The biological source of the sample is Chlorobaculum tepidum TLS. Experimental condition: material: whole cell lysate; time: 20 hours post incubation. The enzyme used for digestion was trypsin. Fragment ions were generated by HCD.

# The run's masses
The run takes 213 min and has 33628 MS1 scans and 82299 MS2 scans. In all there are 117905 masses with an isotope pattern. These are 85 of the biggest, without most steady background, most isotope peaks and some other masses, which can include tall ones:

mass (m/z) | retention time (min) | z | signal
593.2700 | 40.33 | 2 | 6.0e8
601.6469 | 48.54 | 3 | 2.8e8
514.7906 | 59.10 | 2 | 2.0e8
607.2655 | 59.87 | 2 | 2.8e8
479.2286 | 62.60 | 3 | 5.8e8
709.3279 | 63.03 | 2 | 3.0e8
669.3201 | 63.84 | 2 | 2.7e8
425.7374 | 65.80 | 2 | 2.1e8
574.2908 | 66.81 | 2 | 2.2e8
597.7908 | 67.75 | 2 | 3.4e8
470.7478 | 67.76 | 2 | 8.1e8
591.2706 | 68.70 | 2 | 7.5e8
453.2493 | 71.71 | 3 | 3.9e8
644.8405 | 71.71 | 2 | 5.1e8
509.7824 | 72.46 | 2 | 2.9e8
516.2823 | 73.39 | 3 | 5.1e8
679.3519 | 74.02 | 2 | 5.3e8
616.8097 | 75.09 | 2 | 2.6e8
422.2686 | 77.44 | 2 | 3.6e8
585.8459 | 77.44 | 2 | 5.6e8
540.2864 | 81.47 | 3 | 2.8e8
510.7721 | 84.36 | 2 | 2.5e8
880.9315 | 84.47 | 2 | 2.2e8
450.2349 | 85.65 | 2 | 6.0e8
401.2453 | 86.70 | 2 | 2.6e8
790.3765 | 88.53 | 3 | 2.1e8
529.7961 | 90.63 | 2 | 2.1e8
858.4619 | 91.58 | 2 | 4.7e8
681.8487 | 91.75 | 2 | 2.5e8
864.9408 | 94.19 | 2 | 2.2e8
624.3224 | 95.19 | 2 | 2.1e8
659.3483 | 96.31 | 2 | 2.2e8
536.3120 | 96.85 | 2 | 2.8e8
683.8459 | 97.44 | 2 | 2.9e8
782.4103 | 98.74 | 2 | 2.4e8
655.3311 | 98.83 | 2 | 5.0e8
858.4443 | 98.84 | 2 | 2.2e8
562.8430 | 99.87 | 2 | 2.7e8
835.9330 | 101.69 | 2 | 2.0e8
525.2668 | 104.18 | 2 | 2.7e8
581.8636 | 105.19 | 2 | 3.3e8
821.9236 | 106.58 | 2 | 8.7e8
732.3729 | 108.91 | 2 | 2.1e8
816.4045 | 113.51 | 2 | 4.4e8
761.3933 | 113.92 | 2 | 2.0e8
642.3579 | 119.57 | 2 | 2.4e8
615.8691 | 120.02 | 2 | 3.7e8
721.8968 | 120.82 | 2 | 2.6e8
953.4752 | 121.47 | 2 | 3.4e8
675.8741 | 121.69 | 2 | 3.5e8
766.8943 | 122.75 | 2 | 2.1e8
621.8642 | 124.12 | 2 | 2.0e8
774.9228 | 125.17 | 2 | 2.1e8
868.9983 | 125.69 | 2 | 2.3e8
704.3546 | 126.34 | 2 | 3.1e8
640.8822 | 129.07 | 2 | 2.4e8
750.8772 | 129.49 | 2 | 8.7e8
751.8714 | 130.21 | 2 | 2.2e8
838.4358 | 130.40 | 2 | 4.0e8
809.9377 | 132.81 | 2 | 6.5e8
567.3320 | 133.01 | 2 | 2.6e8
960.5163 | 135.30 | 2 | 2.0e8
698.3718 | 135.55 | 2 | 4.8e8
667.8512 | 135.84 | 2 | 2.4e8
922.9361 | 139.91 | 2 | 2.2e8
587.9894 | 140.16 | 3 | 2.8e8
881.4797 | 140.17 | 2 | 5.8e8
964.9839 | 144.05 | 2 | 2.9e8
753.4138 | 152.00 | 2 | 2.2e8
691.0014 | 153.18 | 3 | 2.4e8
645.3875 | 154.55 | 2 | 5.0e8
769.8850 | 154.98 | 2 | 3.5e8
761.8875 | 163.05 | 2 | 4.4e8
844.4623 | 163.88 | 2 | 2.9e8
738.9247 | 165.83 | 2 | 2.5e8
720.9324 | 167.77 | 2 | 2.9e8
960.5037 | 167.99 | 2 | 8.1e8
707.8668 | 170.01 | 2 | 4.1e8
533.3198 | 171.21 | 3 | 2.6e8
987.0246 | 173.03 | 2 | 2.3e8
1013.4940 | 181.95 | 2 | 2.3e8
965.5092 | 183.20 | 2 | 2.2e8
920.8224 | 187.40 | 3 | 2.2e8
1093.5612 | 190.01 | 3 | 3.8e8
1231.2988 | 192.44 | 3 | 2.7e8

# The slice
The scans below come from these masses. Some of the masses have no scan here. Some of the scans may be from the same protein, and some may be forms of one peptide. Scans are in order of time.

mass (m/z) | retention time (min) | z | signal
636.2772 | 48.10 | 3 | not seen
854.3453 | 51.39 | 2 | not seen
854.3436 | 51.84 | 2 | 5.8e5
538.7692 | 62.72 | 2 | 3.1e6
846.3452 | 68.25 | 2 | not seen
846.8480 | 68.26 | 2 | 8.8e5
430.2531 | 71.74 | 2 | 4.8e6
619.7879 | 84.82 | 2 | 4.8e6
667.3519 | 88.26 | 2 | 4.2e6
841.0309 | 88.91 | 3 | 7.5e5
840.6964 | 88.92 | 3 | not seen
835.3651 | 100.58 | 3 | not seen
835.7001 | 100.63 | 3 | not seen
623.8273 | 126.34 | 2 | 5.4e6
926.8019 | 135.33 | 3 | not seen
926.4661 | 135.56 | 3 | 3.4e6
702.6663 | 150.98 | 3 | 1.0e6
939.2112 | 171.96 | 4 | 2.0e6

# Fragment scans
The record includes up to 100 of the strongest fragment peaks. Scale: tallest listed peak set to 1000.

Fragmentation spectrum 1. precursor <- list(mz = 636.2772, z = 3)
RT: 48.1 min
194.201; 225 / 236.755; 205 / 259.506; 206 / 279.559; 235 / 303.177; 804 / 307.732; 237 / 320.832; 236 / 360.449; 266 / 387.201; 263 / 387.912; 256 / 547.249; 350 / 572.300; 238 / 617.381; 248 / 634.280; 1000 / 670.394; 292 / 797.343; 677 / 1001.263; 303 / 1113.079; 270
Assignments:
| m/z | ion |
|---|---|
| 303.177 | y(2) |
| 547.249 | y(4) |
| 634.280 | y(5) |
| 797.343 | y(6) |
Top candidate: AKTPTDGM[+15.9949]EYYSEDQR
Conf.: 90%
Source protein: DUF3570 domain-containing protein (CT1073, Q8KDH7)

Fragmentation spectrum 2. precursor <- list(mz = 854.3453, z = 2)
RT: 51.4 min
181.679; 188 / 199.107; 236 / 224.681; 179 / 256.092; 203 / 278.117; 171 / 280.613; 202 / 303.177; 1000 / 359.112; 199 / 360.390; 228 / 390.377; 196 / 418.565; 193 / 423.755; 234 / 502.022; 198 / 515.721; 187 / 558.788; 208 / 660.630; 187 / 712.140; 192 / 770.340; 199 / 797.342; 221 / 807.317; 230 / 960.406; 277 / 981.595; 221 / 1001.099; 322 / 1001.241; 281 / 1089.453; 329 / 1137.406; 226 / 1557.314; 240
Assignments:
| m/z | ion |
|---|---|
| 303.177 | y(2) |
| 797.342 | y(6) |
| 960.406 | y(7) |
| 1089.453 | y(8) |
| 199.107 | b(2) |
Top candidate: TPTDGM[+15.9949]EYYSEDQR
Conf.: 90%
Source protein: DUF3570 domain-containing protein (CT1073, Q8KDH7)

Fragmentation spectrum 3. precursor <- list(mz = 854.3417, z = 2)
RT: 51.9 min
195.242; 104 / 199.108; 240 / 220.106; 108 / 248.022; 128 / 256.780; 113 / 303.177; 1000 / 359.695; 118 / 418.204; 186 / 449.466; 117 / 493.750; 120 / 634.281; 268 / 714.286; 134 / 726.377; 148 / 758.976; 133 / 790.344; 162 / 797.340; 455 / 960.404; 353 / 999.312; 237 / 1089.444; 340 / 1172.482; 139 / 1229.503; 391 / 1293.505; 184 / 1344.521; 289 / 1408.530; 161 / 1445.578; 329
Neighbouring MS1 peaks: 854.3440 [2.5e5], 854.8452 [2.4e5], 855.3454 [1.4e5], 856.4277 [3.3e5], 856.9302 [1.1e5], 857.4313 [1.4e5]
The same precursor as scan 2. Recurring here: scan 2's b(2), y(2), y(6), y(7) and y(8).
Assignments:
| m/z | ion |
|---|---|
| 303.177 | y(2) |
| 418.204 | y(3) |
| 634.281 | y(5) |
| 797.340 | y(6) |
| 960.404 | y(7) |
| 1089.444 | y(8) |
| 1293.505 | y(10) |
| 1408.530 | y(11) |
| 199.108 | b(2) |
| 1172.482 | y(9)-64 |
| 1229.503 | y(10)-64 |
| 1445.578 | y(12)-64 |
Top candidate: TPTDGM[+15.9949]EYYSEDQR
Conf.: 99%
Source protein: DUF3570 domain-containing protein (CT1073, Q8KDH7)

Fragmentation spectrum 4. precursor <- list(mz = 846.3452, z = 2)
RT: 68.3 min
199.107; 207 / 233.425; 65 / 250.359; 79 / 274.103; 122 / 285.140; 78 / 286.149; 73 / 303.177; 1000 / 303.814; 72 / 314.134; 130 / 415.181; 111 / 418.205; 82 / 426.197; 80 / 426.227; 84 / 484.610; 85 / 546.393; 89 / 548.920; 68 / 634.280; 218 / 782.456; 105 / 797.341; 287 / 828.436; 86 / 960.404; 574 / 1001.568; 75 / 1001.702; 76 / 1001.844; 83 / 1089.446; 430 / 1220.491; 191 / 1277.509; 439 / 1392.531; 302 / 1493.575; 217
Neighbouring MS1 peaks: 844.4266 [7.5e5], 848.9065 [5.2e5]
Compared with scan 3, the neutral mass is about 15.99 Da lighter. The peaks in common include scan 3's b(2), y(2), y(3), y(5), y(6), y(7) and y(8). Moved by the same mass: that scan's y(10) to 1277.509, y(11) to 1392.531.
Assignments:
| m/z | ion |
|---|---|
| 303.177 | y(2) |
| 418.205 | y(3) |
| 634.280 | y(5) |
| 797.341 | y(6) |
| 960.404 | y(7) |
| 1089.446 | y(8) |
| 1220.491 | y(9) |
| 1277.509 | y(10) |
| 1392.531 | y(11) |
| 1493.575 | y(12) |
| 199.107 | b(2) |
| 415.181 | b(4) |
| 286.149 | y(2)-17 |
| 274.103 | int TDG |
| 314.134 | int PTD |
Top candidate: TPTDGMEYYSEDQR
Conf.: 99%
Source protein: DUF3570 domain-containing protein (CT1073, Q8KDH7)

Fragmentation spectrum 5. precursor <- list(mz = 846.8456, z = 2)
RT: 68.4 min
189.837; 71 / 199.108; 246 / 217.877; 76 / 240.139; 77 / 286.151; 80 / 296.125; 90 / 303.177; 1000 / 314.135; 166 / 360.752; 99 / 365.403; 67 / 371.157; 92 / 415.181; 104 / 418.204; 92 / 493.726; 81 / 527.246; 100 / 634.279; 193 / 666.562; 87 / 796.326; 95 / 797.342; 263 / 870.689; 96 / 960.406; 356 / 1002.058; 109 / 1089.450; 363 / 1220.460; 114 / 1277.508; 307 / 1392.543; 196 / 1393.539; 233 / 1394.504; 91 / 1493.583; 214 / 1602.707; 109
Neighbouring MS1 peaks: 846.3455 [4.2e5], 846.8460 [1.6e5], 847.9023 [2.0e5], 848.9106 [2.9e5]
Assignments:
| m/z | ion |
|---|---|
| 303.177 | y(2) |
| 418.204 | y(3) |
| 634.279 | y(5) |
| 797.342 | y(6) |
| 960.406 | y(7) |
| 1089.450 | y(8) |
| 1277.508 | y(10) |
| 1392.543 | y(11) |
| 1493.583 | y(12) |
| 199.108 | b(2) |
| 415.181 | b(4) |
| 286.151 | y(2)-17 |
| 296.125 | int PTD-18 |
| 314.135 | int PTD |
| 371.157 | int PTDG |
| 1393.539 | y(11) iso1 |
Top candidate: TPTDGMEYYSEDQR isolated at M+1
Conf.: 99%
Source protein: DUF3570 domain-containing protein (CT1073, Q8KDH7)

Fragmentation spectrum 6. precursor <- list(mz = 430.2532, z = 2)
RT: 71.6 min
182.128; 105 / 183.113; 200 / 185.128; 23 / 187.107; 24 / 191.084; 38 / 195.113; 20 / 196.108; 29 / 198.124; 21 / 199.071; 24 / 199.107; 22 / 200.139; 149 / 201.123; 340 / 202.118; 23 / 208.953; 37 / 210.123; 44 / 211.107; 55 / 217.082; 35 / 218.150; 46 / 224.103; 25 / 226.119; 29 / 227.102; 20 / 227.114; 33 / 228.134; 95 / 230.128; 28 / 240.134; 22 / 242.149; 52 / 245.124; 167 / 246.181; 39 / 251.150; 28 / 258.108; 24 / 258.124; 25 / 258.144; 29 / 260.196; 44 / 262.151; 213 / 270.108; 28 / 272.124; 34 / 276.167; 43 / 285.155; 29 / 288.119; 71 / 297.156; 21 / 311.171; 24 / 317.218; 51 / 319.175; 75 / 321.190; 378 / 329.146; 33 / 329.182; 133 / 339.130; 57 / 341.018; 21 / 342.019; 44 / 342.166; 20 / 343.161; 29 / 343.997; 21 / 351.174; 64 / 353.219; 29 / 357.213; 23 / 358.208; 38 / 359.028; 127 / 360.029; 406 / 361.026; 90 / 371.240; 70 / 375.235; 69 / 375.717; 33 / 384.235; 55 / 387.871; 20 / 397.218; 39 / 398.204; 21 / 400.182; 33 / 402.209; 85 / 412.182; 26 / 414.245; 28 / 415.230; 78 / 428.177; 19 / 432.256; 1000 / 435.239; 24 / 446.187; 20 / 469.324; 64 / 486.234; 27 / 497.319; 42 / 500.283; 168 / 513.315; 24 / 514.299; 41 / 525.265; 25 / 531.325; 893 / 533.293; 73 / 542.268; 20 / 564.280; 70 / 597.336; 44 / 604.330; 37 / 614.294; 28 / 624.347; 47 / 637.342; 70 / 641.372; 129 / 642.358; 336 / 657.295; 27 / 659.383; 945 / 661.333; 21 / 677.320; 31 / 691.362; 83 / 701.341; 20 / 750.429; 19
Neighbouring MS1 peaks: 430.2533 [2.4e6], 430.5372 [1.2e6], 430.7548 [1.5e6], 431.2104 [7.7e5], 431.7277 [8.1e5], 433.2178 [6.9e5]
Assignments:
| m/z | ion |
|---|---|
| 262.151 | y(2) |
| 375.235 | y(3) |
| 432.256 | y(4) |
| 531.325 | y(5) |
| 659.383 | y(6) |
| 201.123 | b(2) |
| 329.182 | b(3) |
| 245.124 | y(2)-17 |
| 358.208 | y(3)-17 |
| 414.245 | y(4)-18 |
| 415.230 | y(4)-17 |
| 513.315 | y(5)-18 |
| 514.299 | y(5)-17 |
| 641.372 | y(6)-18 |
| 642.358 | y(6)-17 |
| 321.190 | y(6)-18^2 |
| 183.113 | b(2)-18 |
| 311.171 | b(3)-18 |
| 200.139 | int QV-28 |
| 228.134 | int QV |
| 240.134 | int GLS-18 |
| 242.149 | int LQ |
| 258.144 | int GLS |
| 285.155 | int QVG |
| 357.213 | int VGLS |
Top candidate: SLQVGLSR
Conf.: 99%
Source protein: DUF3570 domain-containing protein (CT1073, Q8KDH7)

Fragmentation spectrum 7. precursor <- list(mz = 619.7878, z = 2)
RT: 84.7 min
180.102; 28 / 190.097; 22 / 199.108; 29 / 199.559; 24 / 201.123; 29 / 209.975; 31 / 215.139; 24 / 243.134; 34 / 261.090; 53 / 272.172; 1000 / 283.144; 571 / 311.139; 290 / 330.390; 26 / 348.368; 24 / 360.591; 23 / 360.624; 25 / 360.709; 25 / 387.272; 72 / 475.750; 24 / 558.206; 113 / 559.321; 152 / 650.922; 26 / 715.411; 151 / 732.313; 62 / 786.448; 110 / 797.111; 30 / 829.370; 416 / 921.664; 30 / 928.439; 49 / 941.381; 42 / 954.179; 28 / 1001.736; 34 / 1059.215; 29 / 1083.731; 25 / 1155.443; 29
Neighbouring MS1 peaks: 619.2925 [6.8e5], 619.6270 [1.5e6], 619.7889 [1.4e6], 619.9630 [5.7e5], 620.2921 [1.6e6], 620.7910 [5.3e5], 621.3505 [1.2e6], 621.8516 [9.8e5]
Assignments:
| m/z | ion |
|---|---|
| 272.172 | y(2) |
| 732.313 | y(6) |
| 829.370 | y(7) |
| 928.439 | y(8) |
| 311.139 | b(2) |
| 283.144 | a(2) |
| 199.108 | int PT |
| 558.206 | int PTEDD |
Top candidate: FYVPTEDDPR
Conf.: 90%
Source protein: DUF3570 domain-containing protein (CT1073, Q8KDH7)
Probable co-eluting peptide: LM[+15.9949]AHDENNEAGVGDLVR (3+, m/z 619.29): y(3) 387.272, y(5) 559.321, y(7) 715.411, y(8) 786.448, b(8) 941.381

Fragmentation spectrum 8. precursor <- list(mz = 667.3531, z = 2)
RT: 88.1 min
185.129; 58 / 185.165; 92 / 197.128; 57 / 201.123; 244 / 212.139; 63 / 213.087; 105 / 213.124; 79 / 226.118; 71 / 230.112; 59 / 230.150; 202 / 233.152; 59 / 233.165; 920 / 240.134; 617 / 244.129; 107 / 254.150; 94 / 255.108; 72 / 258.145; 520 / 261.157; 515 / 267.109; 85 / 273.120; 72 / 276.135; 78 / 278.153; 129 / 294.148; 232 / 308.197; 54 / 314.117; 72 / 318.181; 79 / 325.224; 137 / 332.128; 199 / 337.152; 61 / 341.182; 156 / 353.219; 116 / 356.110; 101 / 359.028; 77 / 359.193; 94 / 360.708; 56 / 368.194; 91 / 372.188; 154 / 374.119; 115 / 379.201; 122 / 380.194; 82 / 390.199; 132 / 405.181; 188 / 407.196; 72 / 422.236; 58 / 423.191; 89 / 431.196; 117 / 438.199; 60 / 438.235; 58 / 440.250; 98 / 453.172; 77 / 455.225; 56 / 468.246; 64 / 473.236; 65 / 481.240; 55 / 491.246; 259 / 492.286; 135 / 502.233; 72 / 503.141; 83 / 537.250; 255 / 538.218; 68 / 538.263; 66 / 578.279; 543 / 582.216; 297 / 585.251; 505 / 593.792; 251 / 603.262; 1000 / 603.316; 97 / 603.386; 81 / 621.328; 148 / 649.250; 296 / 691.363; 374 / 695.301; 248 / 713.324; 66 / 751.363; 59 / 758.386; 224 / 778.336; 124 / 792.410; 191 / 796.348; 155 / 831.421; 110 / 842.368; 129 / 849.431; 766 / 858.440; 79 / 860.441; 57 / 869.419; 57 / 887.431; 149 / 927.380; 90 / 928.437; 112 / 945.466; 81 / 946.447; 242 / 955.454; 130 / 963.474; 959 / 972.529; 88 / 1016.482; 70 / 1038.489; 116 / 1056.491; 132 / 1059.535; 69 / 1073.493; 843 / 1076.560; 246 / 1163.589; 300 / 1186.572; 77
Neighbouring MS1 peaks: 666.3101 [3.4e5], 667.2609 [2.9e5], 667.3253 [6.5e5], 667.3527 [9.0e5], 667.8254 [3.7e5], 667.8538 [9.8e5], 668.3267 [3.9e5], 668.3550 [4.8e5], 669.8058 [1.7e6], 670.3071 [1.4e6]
Assignments:
| m/z | ion |
|---|---|
| 261.157 | y(2) |
| 390.199 | y(3) |
| 491.246 | y(4) |
| 578.279 | y(5) |
| 691.363 | y(6) |
| 792.410 | y(7) |
| 849.431 | y(8) |
| 963.474 | y(9) |
| 1076.560 | y(10) |
| 1163.589 | y(11) |
| 258.145 | b(3) |
| 244.129 | y(2)-17 |
| 372.188 | y(3)-18 |
| 473.236 | y(4)-18 |
| 831.421 | y(8)-18 |
| 945.466 | y(9)-18 |
| 946.447 | y(9)-17 |
| 1059.535 | y(10)-17 |
| 240.134 | b(3)-18 |
| 353.219 | b(4)-18 |
| 468.246 | b(5)-17 |
| 230.150 | a(3) |
| 255.108 | int NGT-18 |
| 273.120 | int NGT |
| 359.193 | int GTLS |
Top candidate: GLSLNGTLSTENK
Conf.: 99%
Source protein: DUF3570 domain-containing protein (CT1073, Q8KDH7)

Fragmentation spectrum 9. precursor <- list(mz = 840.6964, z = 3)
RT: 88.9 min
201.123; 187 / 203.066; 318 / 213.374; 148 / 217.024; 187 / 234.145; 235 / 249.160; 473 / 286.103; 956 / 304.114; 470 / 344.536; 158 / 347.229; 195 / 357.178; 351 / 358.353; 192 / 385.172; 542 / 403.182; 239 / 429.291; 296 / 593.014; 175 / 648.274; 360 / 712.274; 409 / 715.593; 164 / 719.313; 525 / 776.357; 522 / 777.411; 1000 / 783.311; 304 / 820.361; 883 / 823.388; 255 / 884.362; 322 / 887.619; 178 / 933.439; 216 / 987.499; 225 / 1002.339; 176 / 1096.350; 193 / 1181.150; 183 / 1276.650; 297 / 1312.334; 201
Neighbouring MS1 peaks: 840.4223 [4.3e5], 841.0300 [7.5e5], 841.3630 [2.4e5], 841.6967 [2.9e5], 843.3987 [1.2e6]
Assignments:
| m/z | ion |
|---|---|
| 712.274 | y(6) |
| 783.311 | y(7) |
| 884.362 | y(8) |
| 648.274 | y(6)-64 |
| 719.313 | y(7)-64 |
| 820.361 | y(8)-64 |
| 249.160 | a(2) |
Top candidate: YLNYHDTQTGDTNLTAGMSM[+15.9949]DR
Conf.: 30%
Other possibilities: YLNYHDTQTGDTNLTAGM[+15.9949]SMDR (confidence 25%)
Too few site-determining ions to place the modification firmly.
Source protein: DUF3570 domain-containing protein (CT1073, Q8KDH7), if the peptide is right
Probable co-eluting peptide: SDTVILNNNDM[+15.9949]VISK (2+, m/z 839.92): b(2) 203.066, y(2) 234.145, b(3) 304.114, y(3) 347.229, b(4) 403.182, y(11) 1276.650

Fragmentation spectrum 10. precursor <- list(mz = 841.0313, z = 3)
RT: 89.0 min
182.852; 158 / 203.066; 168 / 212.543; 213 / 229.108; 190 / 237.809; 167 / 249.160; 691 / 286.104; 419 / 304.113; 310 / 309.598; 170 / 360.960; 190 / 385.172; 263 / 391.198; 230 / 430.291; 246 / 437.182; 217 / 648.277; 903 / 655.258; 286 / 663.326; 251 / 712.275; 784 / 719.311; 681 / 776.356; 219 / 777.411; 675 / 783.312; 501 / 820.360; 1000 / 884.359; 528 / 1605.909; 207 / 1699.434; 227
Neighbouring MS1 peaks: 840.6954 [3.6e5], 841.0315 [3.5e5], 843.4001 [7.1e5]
Assignments:
| m/z | ion |
|---|---|
| 437.182 | y(3) |
| 655.258 | y(5) |
| 712.275 | y(6) |
| 783.312 | y(7) |
| 884.359 | y(8) |
| 391.198 | b(3) |
| 648.277 | y(6)-64 |
| 719.311 | y(7)-64 |
| 820.360 | y(8)-64 |
| 249.160 | a(2) |
Top candidate: YLNYHDTQTGDTNLTAGMSM[+15.9949]DR isolated at M+1
Conf.: 80%
Other possibilities: YLNYHDTQTGDTNLTAGM[+15.9949]SMDR isolated at M+1 (confidence 5%)
Too few site-determining ions to place the modification firmly.
Source protein: DUF3570 domain-containing protein (CT1073, Q8KDH7)

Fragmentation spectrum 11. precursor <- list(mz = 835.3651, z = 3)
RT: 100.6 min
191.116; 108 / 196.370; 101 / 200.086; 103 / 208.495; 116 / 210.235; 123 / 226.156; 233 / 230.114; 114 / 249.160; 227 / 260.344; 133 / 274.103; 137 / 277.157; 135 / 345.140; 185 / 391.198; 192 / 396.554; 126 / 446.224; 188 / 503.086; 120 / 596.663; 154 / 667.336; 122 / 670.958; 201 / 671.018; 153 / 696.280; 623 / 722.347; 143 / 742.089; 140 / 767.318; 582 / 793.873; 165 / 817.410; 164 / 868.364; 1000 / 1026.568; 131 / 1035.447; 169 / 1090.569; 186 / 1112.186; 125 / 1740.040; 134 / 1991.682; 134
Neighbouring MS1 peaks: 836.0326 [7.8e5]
Assignments:
| m/z | ion |
|---|---|
| 696.280 | y(6) |
| 767.318 | y(7) |
| 868.364 | y(8) |
| 277.157 | b(2) |
| 391.198 | b(3) |
| 1035.447 | b(8) |
| 249.160 | a(2) |
| 230.114 | int TQ |
| 274.103 | int TGD |
| 345.140 | int DTQ |
Top candidate: YLNYHDTQTGDTNLTAGMSMDR
Conf.: 90%
Source protein: DUF3570 domain-containing protein (CT1073, Q8KDH7)

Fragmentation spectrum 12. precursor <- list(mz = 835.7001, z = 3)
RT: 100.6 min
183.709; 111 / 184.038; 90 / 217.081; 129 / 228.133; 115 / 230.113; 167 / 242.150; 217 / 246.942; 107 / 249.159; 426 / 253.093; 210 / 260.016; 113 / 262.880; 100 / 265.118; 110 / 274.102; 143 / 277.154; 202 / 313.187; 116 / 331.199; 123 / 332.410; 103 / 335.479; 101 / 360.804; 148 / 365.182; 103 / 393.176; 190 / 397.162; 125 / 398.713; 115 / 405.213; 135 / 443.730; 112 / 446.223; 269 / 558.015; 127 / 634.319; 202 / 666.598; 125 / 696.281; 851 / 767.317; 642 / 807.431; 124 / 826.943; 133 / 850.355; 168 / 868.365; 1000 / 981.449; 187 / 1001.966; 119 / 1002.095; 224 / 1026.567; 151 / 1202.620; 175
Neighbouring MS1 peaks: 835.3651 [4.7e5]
Assignments:
| m/z | ion |
|---|---|
| 696.281 | y(6) |
| 767.317 | y(7) |
| 868.365 | y(8) |
| 981.449 | y(9) |
| 277.154 | b(2) |
| 850.355 | y(8)-18 |
| 249.159 | a(2) |
| 217.081 | int DT |
| 228.133 | int LN |
| 230.113 | int TQ |
| 253.093 | int HD |
| 274.102 | int TGD |
Top candidate: YLNYHDTQTGDTNLTAGMSMDR isolated at M+1
Conf.: 60%
Source protein: DUF3570 domain-containing protein (CT1073, Q8KDH7), if the peptide is right

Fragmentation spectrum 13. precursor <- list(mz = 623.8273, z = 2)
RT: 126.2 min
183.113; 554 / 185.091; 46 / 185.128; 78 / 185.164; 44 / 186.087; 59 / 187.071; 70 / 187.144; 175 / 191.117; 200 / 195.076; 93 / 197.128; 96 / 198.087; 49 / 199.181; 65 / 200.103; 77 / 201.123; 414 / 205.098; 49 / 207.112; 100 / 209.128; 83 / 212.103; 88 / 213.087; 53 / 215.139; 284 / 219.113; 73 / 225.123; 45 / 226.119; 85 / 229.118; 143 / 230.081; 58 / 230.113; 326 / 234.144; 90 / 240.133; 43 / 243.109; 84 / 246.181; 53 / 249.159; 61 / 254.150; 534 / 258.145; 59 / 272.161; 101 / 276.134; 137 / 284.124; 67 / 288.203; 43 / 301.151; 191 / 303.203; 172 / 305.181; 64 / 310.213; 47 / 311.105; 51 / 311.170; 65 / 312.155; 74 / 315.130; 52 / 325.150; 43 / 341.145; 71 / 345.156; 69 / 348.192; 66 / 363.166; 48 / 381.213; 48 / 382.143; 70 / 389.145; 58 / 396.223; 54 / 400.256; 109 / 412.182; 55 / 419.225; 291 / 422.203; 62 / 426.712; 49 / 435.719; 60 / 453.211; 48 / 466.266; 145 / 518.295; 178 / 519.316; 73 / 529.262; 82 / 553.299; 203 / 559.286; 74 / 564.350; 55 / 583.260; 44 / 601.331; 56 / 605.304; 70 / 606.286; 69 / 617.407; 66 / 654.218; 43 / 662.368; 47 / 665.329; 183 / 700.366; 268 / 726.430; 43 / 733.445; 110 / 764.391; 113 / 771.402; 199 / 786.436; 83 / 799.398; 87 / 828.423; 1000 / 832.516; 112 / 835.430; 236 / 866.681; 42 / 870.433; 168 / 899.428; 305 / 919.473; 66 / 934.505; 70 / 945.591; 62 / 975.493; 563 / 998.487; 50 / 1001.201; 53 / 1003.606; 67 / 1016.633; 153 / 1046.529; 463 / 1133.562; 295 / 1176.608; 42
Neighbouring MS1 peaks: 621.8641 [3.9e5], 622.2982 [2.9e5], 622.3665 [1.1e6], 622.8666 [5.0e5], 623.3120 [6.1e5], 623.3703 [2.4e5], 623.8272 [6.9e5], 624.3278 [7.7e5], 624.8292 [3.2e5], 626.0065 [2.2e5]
Assignments:
| m/z | ion |
|---|---|
| 246.181 | y(2) |
| 303.203 | y(3) |
| 466.266 | y(4) |
| 553.299 | y(5) |
| 700.366 | y(6) |
| 771.402 | y(7) |
| 828.423 | y(8) |
| 975.493 | y(9) |
| 1046.529 | y(10) |
| 1133.562 | y(11) |
| 201.123 | b(2) |
| 272.161 | b(3) |
| 419.225 | b(4) |
| 183.113 | b(2)-18 |
| 254.150 | b(3)-18 |
| 191.117 | int AF-28 |
| 205.098 | int FG |
| 219.113 | int AF |
| 276.134 | int AFG |
| 363.166 | int SAFG |
Top candidate: LSAFGAFSYGVK
Conf.: 99%
Source protein: DUF3570 domain-containing protein (CT1073, Q8KDH7)

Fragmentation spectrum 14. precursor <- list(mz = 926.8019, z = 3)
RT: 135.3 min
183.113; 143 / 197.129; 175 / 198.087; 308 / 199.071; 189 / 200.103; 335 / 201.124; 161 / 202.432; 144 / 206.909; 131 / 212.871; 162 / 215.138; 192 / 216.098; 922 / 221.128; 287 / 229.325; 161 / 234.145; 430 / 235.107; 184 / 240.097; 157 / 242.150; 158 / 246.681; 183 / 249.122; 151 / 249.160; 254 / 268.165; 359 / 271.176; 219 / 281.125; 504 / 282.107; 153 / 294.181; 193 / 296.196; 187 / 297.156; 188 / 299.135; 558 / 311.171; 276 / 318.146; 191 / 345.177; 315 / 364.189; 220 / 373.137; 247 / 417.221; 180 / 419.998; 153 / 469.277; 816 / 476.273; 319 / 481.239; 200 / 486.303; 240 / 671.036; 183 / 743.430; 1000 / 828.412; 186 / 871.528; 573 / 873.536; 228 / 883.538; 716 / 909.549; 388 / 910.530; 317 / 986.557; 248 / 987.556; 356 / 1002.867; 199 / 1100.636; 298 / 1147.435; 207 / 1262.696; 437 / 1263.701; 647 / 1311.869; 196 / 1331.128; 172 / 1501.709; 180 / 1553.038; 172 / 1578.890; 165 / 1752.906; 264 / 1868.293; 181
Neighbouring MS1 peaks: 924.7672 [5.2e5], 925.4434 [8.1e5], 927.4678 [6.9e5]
Assignments:
| m/z | ion |
|---|---|
| 234.145 | y(2) |
| 476.273 | y(4) |
| 743.430 | y(7) |
| 871.528 | y(8) |
| 986.557 | y(9) |
| 1262.696 | y(11) |
| 216.098 | b(2) |
| 345.177 | y(3)-18 |
| 198.087 | b(2)-18 |
| 199.071 | b(2)-17 |
| 299.135 | b(3)-18 |
| 200.103 | int GAA |
| 242.150 | int LGA |
| 268.165 | int PAV |
| 364.189 | int TVY |
| 987.556 | y(9) iso1 |
| 1263.701 | y(11) iso1 |
Top candidate: NTTFSLGAAYSSDTVYLDKPAVIESK isolated at M+1
Conf.: 90%
Source protein: DUF3570 domain-containing protein (CT1073, Q8KDH7)

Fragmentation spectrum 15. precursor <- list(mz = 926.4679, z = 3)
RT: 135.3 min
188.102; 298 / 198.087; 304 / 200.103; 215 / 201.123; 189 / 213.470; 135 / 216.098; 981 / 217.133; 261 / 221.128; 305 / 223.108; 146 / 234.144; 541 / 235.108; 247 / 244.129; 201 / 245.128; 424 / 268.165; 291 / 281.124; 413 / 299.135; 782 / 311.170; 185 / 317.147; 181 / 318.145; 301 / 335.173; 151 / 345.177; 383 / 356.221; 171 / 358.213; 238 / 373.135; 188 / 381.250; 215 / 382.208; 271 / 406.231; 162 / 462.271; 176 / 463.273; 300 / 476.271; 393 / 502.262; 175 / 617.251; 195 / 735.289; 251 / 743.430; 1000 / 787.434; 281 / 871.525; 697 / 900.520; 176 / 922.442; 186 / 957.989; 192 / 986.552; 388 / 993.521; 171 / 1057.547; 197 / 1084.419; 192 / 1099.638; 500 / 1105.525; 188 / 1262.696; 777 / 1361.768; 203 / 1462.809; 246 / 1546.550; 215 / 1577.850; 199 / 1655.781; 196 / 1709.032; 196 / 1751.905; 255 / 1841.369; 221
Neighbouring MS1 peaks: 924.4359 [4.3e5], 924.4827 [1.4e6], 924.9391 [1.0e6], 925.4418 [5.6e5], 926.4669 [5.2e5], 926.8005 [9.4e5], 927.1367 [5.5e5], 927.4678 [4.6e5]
Assignments:
| m/z | ion |
|---|---|
| 234.144 | y(2) |
| 476.271 | y(4) |
| 743.430 | y(7) |
| 871.525 | y(8) |
| 986.552 | y(9) |
| 1099.638 | y(10) |
| 1262.696 | y(11) |
| 1361.768 | y(12) |
| 1462.809 | y(13) |
| 1577.850 | y(14) |
| 1751.905 | y(16) |
| 957.989 | y(17)^2 |
| 1057.547 | y(20)^2 |
| 216.098 | b(2) |
| 317.147 | b(3) |
| 345.177 | y(3)-18 |
| 198.087 | b(2)-18 |
| 299.135 | b(3)-18 |
| 188.102 | a(2) |
| 200.103 | int GAA |
| 201.123 | int SL |
| 235.108 | int FS |
| 244.129 | int DK |
| 268.165 | int PAV |
| 381.250 | int PAVI |
Top candidate: NTTFSLGAAYSSDTVYLDKPAVIESK
Conf.: 99%
Source protein: DUF3570 domain-containing protein (CT1073, Q8KDH7)

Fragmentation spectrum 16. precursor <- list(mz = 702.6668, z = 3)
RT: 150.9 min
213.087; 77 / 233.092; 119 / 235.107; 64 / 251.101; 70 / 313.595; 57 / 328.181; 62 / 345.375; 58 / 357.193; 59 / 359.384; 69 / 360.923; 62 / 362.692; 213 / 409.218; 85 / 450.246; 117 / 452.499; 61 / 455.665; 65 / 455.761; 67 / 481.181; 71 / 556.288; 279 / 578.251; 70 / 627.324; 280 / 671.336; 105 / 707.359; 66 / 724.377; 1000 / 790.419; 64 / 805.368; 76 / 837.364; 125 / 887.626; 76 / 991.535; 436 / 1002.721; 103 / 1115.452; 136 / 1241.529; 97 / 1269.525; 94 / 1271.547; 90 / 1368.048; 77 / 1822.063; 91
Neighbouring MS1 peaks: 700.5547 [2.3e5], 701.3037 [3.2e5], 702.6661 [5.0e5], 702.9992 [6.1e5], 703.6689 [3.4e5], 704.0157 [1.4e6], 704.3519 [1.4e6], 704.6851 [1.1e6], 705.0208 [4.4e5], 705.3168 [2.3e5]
Assignments:
| m/z | ion |
|---|---|
| 409.218 | y(3) |
| 556.288 | y(4) |
| 627.324 | y(5) |
| 724.377 | y(6) |
| 362.692 | y(6)^2 |
| 991.535 | y(9) |
| 1115.452 | b(10) |
| 1269.525 | b(12) |
| 251.101 | a(2) |
| 1241.529 | a(12) |
| 213.087 | int DP |
| 235.107 | int FS |
| 357.193 | int WGI |
Top candidate: YDWGINGHGDPGIPAFSFR
Conf.: 90%
Source protein: DUF3570 domain-containing protein (CT1073, Q8KDH7)

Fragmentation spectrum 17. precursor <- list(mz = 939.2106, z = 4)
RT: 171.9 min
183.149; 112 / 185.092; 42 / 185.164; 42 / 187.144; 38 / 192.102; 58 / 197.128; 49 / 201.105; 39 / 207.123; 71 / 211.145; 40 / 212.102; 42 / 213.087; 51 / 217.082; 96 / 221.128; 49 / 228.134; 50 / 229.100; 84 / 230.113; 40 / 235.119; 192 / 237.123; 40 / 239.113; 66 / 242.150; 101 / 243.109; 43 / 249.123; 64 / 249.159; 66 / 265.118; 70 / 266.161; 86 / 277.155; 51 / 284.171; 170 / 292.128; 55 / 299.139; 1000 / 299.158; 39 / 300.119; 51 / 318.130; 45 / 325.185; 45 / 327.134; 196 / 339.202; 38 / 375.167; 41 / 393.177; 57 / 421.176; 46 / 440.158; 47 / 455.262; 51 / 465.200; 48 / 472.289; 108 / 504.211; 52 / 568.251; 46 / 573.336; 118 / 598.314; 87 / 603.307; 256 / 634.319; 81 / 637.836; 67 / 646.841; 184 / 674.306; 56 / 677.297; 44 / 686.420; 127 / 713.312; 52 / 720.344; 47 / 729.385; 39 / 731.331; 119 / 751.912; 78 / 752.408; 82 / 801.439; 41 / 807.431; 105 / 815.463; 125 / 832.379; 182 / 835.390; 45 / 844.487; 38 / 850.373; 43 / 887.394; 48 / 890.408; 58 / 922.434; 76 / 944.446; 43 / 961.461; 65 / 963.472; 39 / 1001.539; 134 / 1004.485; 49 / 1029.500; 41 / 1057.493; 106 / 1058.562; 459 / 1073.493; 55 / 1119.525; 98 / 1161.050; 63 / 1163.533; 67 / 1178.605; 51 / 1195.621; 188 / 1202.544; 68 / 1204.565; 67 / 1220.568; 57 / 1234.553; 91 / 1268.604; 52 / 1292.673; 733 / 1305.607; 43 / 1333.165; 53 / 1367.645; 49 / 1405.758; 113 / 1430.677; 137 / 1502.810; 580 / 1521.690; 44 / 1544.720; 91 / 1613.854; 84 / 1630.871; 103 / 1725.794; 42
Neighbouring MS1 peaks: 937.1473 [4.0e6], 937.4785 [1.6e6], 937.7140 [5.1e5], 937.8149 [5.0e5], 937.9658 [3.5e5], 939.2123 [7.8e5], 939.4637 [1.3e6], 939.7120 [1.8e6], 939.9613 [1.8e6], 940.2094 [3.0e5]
Assignments:
| m/z | ion |
|---|---|
| 472.289 | y(4) |
| 573.336 | y(5) |
| 686.420 | y(6) |
| 815.463 | y(7) |
| 1001.539 | y(8) |
| 1058.562 | y(9) |
| 1195.621 | y(10) |
| 598.314 | y(10)^2 |
| 1292.673 | y(11) |
| 646.841 | y(11)^2 |
| 1405.758 | y(12) |
| 1502.810 | y(13) |
| 751.912 | y(13)^2 |
| 1630.871 | y(14) |
| 327.134 | b(2) |
| 455.262 | y(4)-17 |
| 228.134 | y(4)-17^2 |
| 1178.605 | y(10)-17 |
| 637.836 | y(11)-18^2 |
| 1613.854 | y(14)-17 |
| 807.431 | y(14)-17^2 |
| 299.139 | a(2) |
| 183.149 | int PL-28 |
| 207.123 | int PH-28 |
| 211.145 | int PL |
| 217.082 | int TD |
| 221.128 | int TF-28 |
| 235.119 | int PH |
| 237.123 | int YT-28 |
| 239.113 | int HT |
| 249.123 | int TF |
| 249.159 | int YI-28 |
| 265.118 | int YT |
| 277.155 | int YI |
| 300.119 | int TDT-18 |
| 318.130 | int TDT |
| 339.202 | int IQP |
| 465.200 | int TDTF |
| 720.344 | int PHGWEI |
| 752.408 | y(13)^2 iso1 |
Top candidate: YYTDTFGIEAHTFTAEYIQPLPHGWEITPTVR
Conf.: 90%
Source protein: DUF3570 domain-containing protein (CT1073, Q8KDH7)
Probable co-eluting peptide: IGATYQLVQNMTLGATYFHVNPVDSSLTGSTSDHK (4+, m/z 938.96): b(3) 242.150, y(2) 284.171, b(6) 634.319, y(6) 674.306, y(7) 731.331, y(8) 832.379, y(11) 1119.525, y(12) 1234.553, y(14) 1430.677, y(15) 1544.720

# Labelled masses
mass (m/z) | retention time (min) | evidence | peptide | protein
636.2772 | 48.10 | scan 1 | AKTPTDGM[+15.9949]EYYSEDQR | DUF3570 domain-containing protein (Q8KDH7)
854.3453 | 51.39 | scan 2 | TPTDGM[+15.9949]EYYSEDQR | DUF3570 domain-containing protein (Q8KDH7)
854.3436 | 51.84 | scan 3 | TPTDGM[+15.9949]EYYSEDQR | DUF3570 domain-containing protein (Q8KDH7)
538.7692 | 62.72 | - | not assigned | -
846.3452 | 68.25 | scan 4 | TPTDGMEYYSEDQR | DUF3570 domain-containing protein (Q8KDH7)
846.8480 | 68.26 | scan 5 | TPTDGMEYYSEDQR isolated at M+1 | DUF3570 domain-containing protein (Q8KDH7)
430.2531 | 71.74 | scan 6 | SLQVGLSR | DUF3570 domain-containing protein (Q8KDH7)
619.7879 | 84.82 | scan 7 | FYVPTEDDPR | DUF3570 domain-containing protein (Q8KDH7)
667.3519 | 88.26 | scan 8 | GLSLNGTLSTENK | DUF3570 domain-containing protein (Q8KDH7)
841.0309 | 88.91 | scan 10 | YLNYHDTQTGDTNLTAGMSM[+15.9949]DR isolated at M+1 (site uncertain) | DUF3570 domain-containing protein (Q8KDH7)
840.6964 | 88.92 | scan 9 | YLNYHDTQTGDTNLTAGMSM[+15.9949]DR (only a guess) | DUF3570 domain-containing protein (Q8KDH7), if the peptide is right
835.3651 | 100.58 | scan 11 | YLNYHDTQTGDTNLTAGMSMDR | DUF3570 domain-containing protein (Q8KDH7)
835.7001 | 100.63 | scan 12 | YLNYHDTQTGDTNLTAGMSMDR isolated at M+1 (uncertain) | DUF3570 domain-containing protein (Q8KDH7), if the peptide is right
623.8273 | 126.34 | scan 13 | LSAFGAFSYGVK | DUF3570 domain-containing protein (Q8KDH7)
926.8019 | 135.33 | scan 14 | NTTFSLGAAYSSDTVYLDKPAVIESK isolated at M+1 | DUF3570 domain-containing protein (Q8KDH7)
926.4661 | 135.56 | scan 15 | NTTFSLGAAYSSDTVYLDKPAVIESK | DUF3570 domain-containing protein (Q8KDH7)
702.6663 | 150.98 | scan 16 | YDWGINGHGDPGIPAFSFR | DUF3570 domain-containing protein (Q8KDH7)
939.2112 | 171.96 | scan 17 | YYTDTFGIEAHTFTAEYIQPLPHGWEITPTVR | DUF3570 domain-containing protein (Q8KDH7)

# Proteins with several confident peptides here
- Scans 1, 2, 3, 4, 5, 6, 7, 8, 10, 11, 13, 14, 15, 16 and 17: 10 peptides of DUF3570 domain-containing protein (CT1073, Q8KDH7). These scans cover residues 44-65, 155-193, 273-304, 313-350 and 372-398 of its 400 residues. Scans 9 and 12 may belong here too.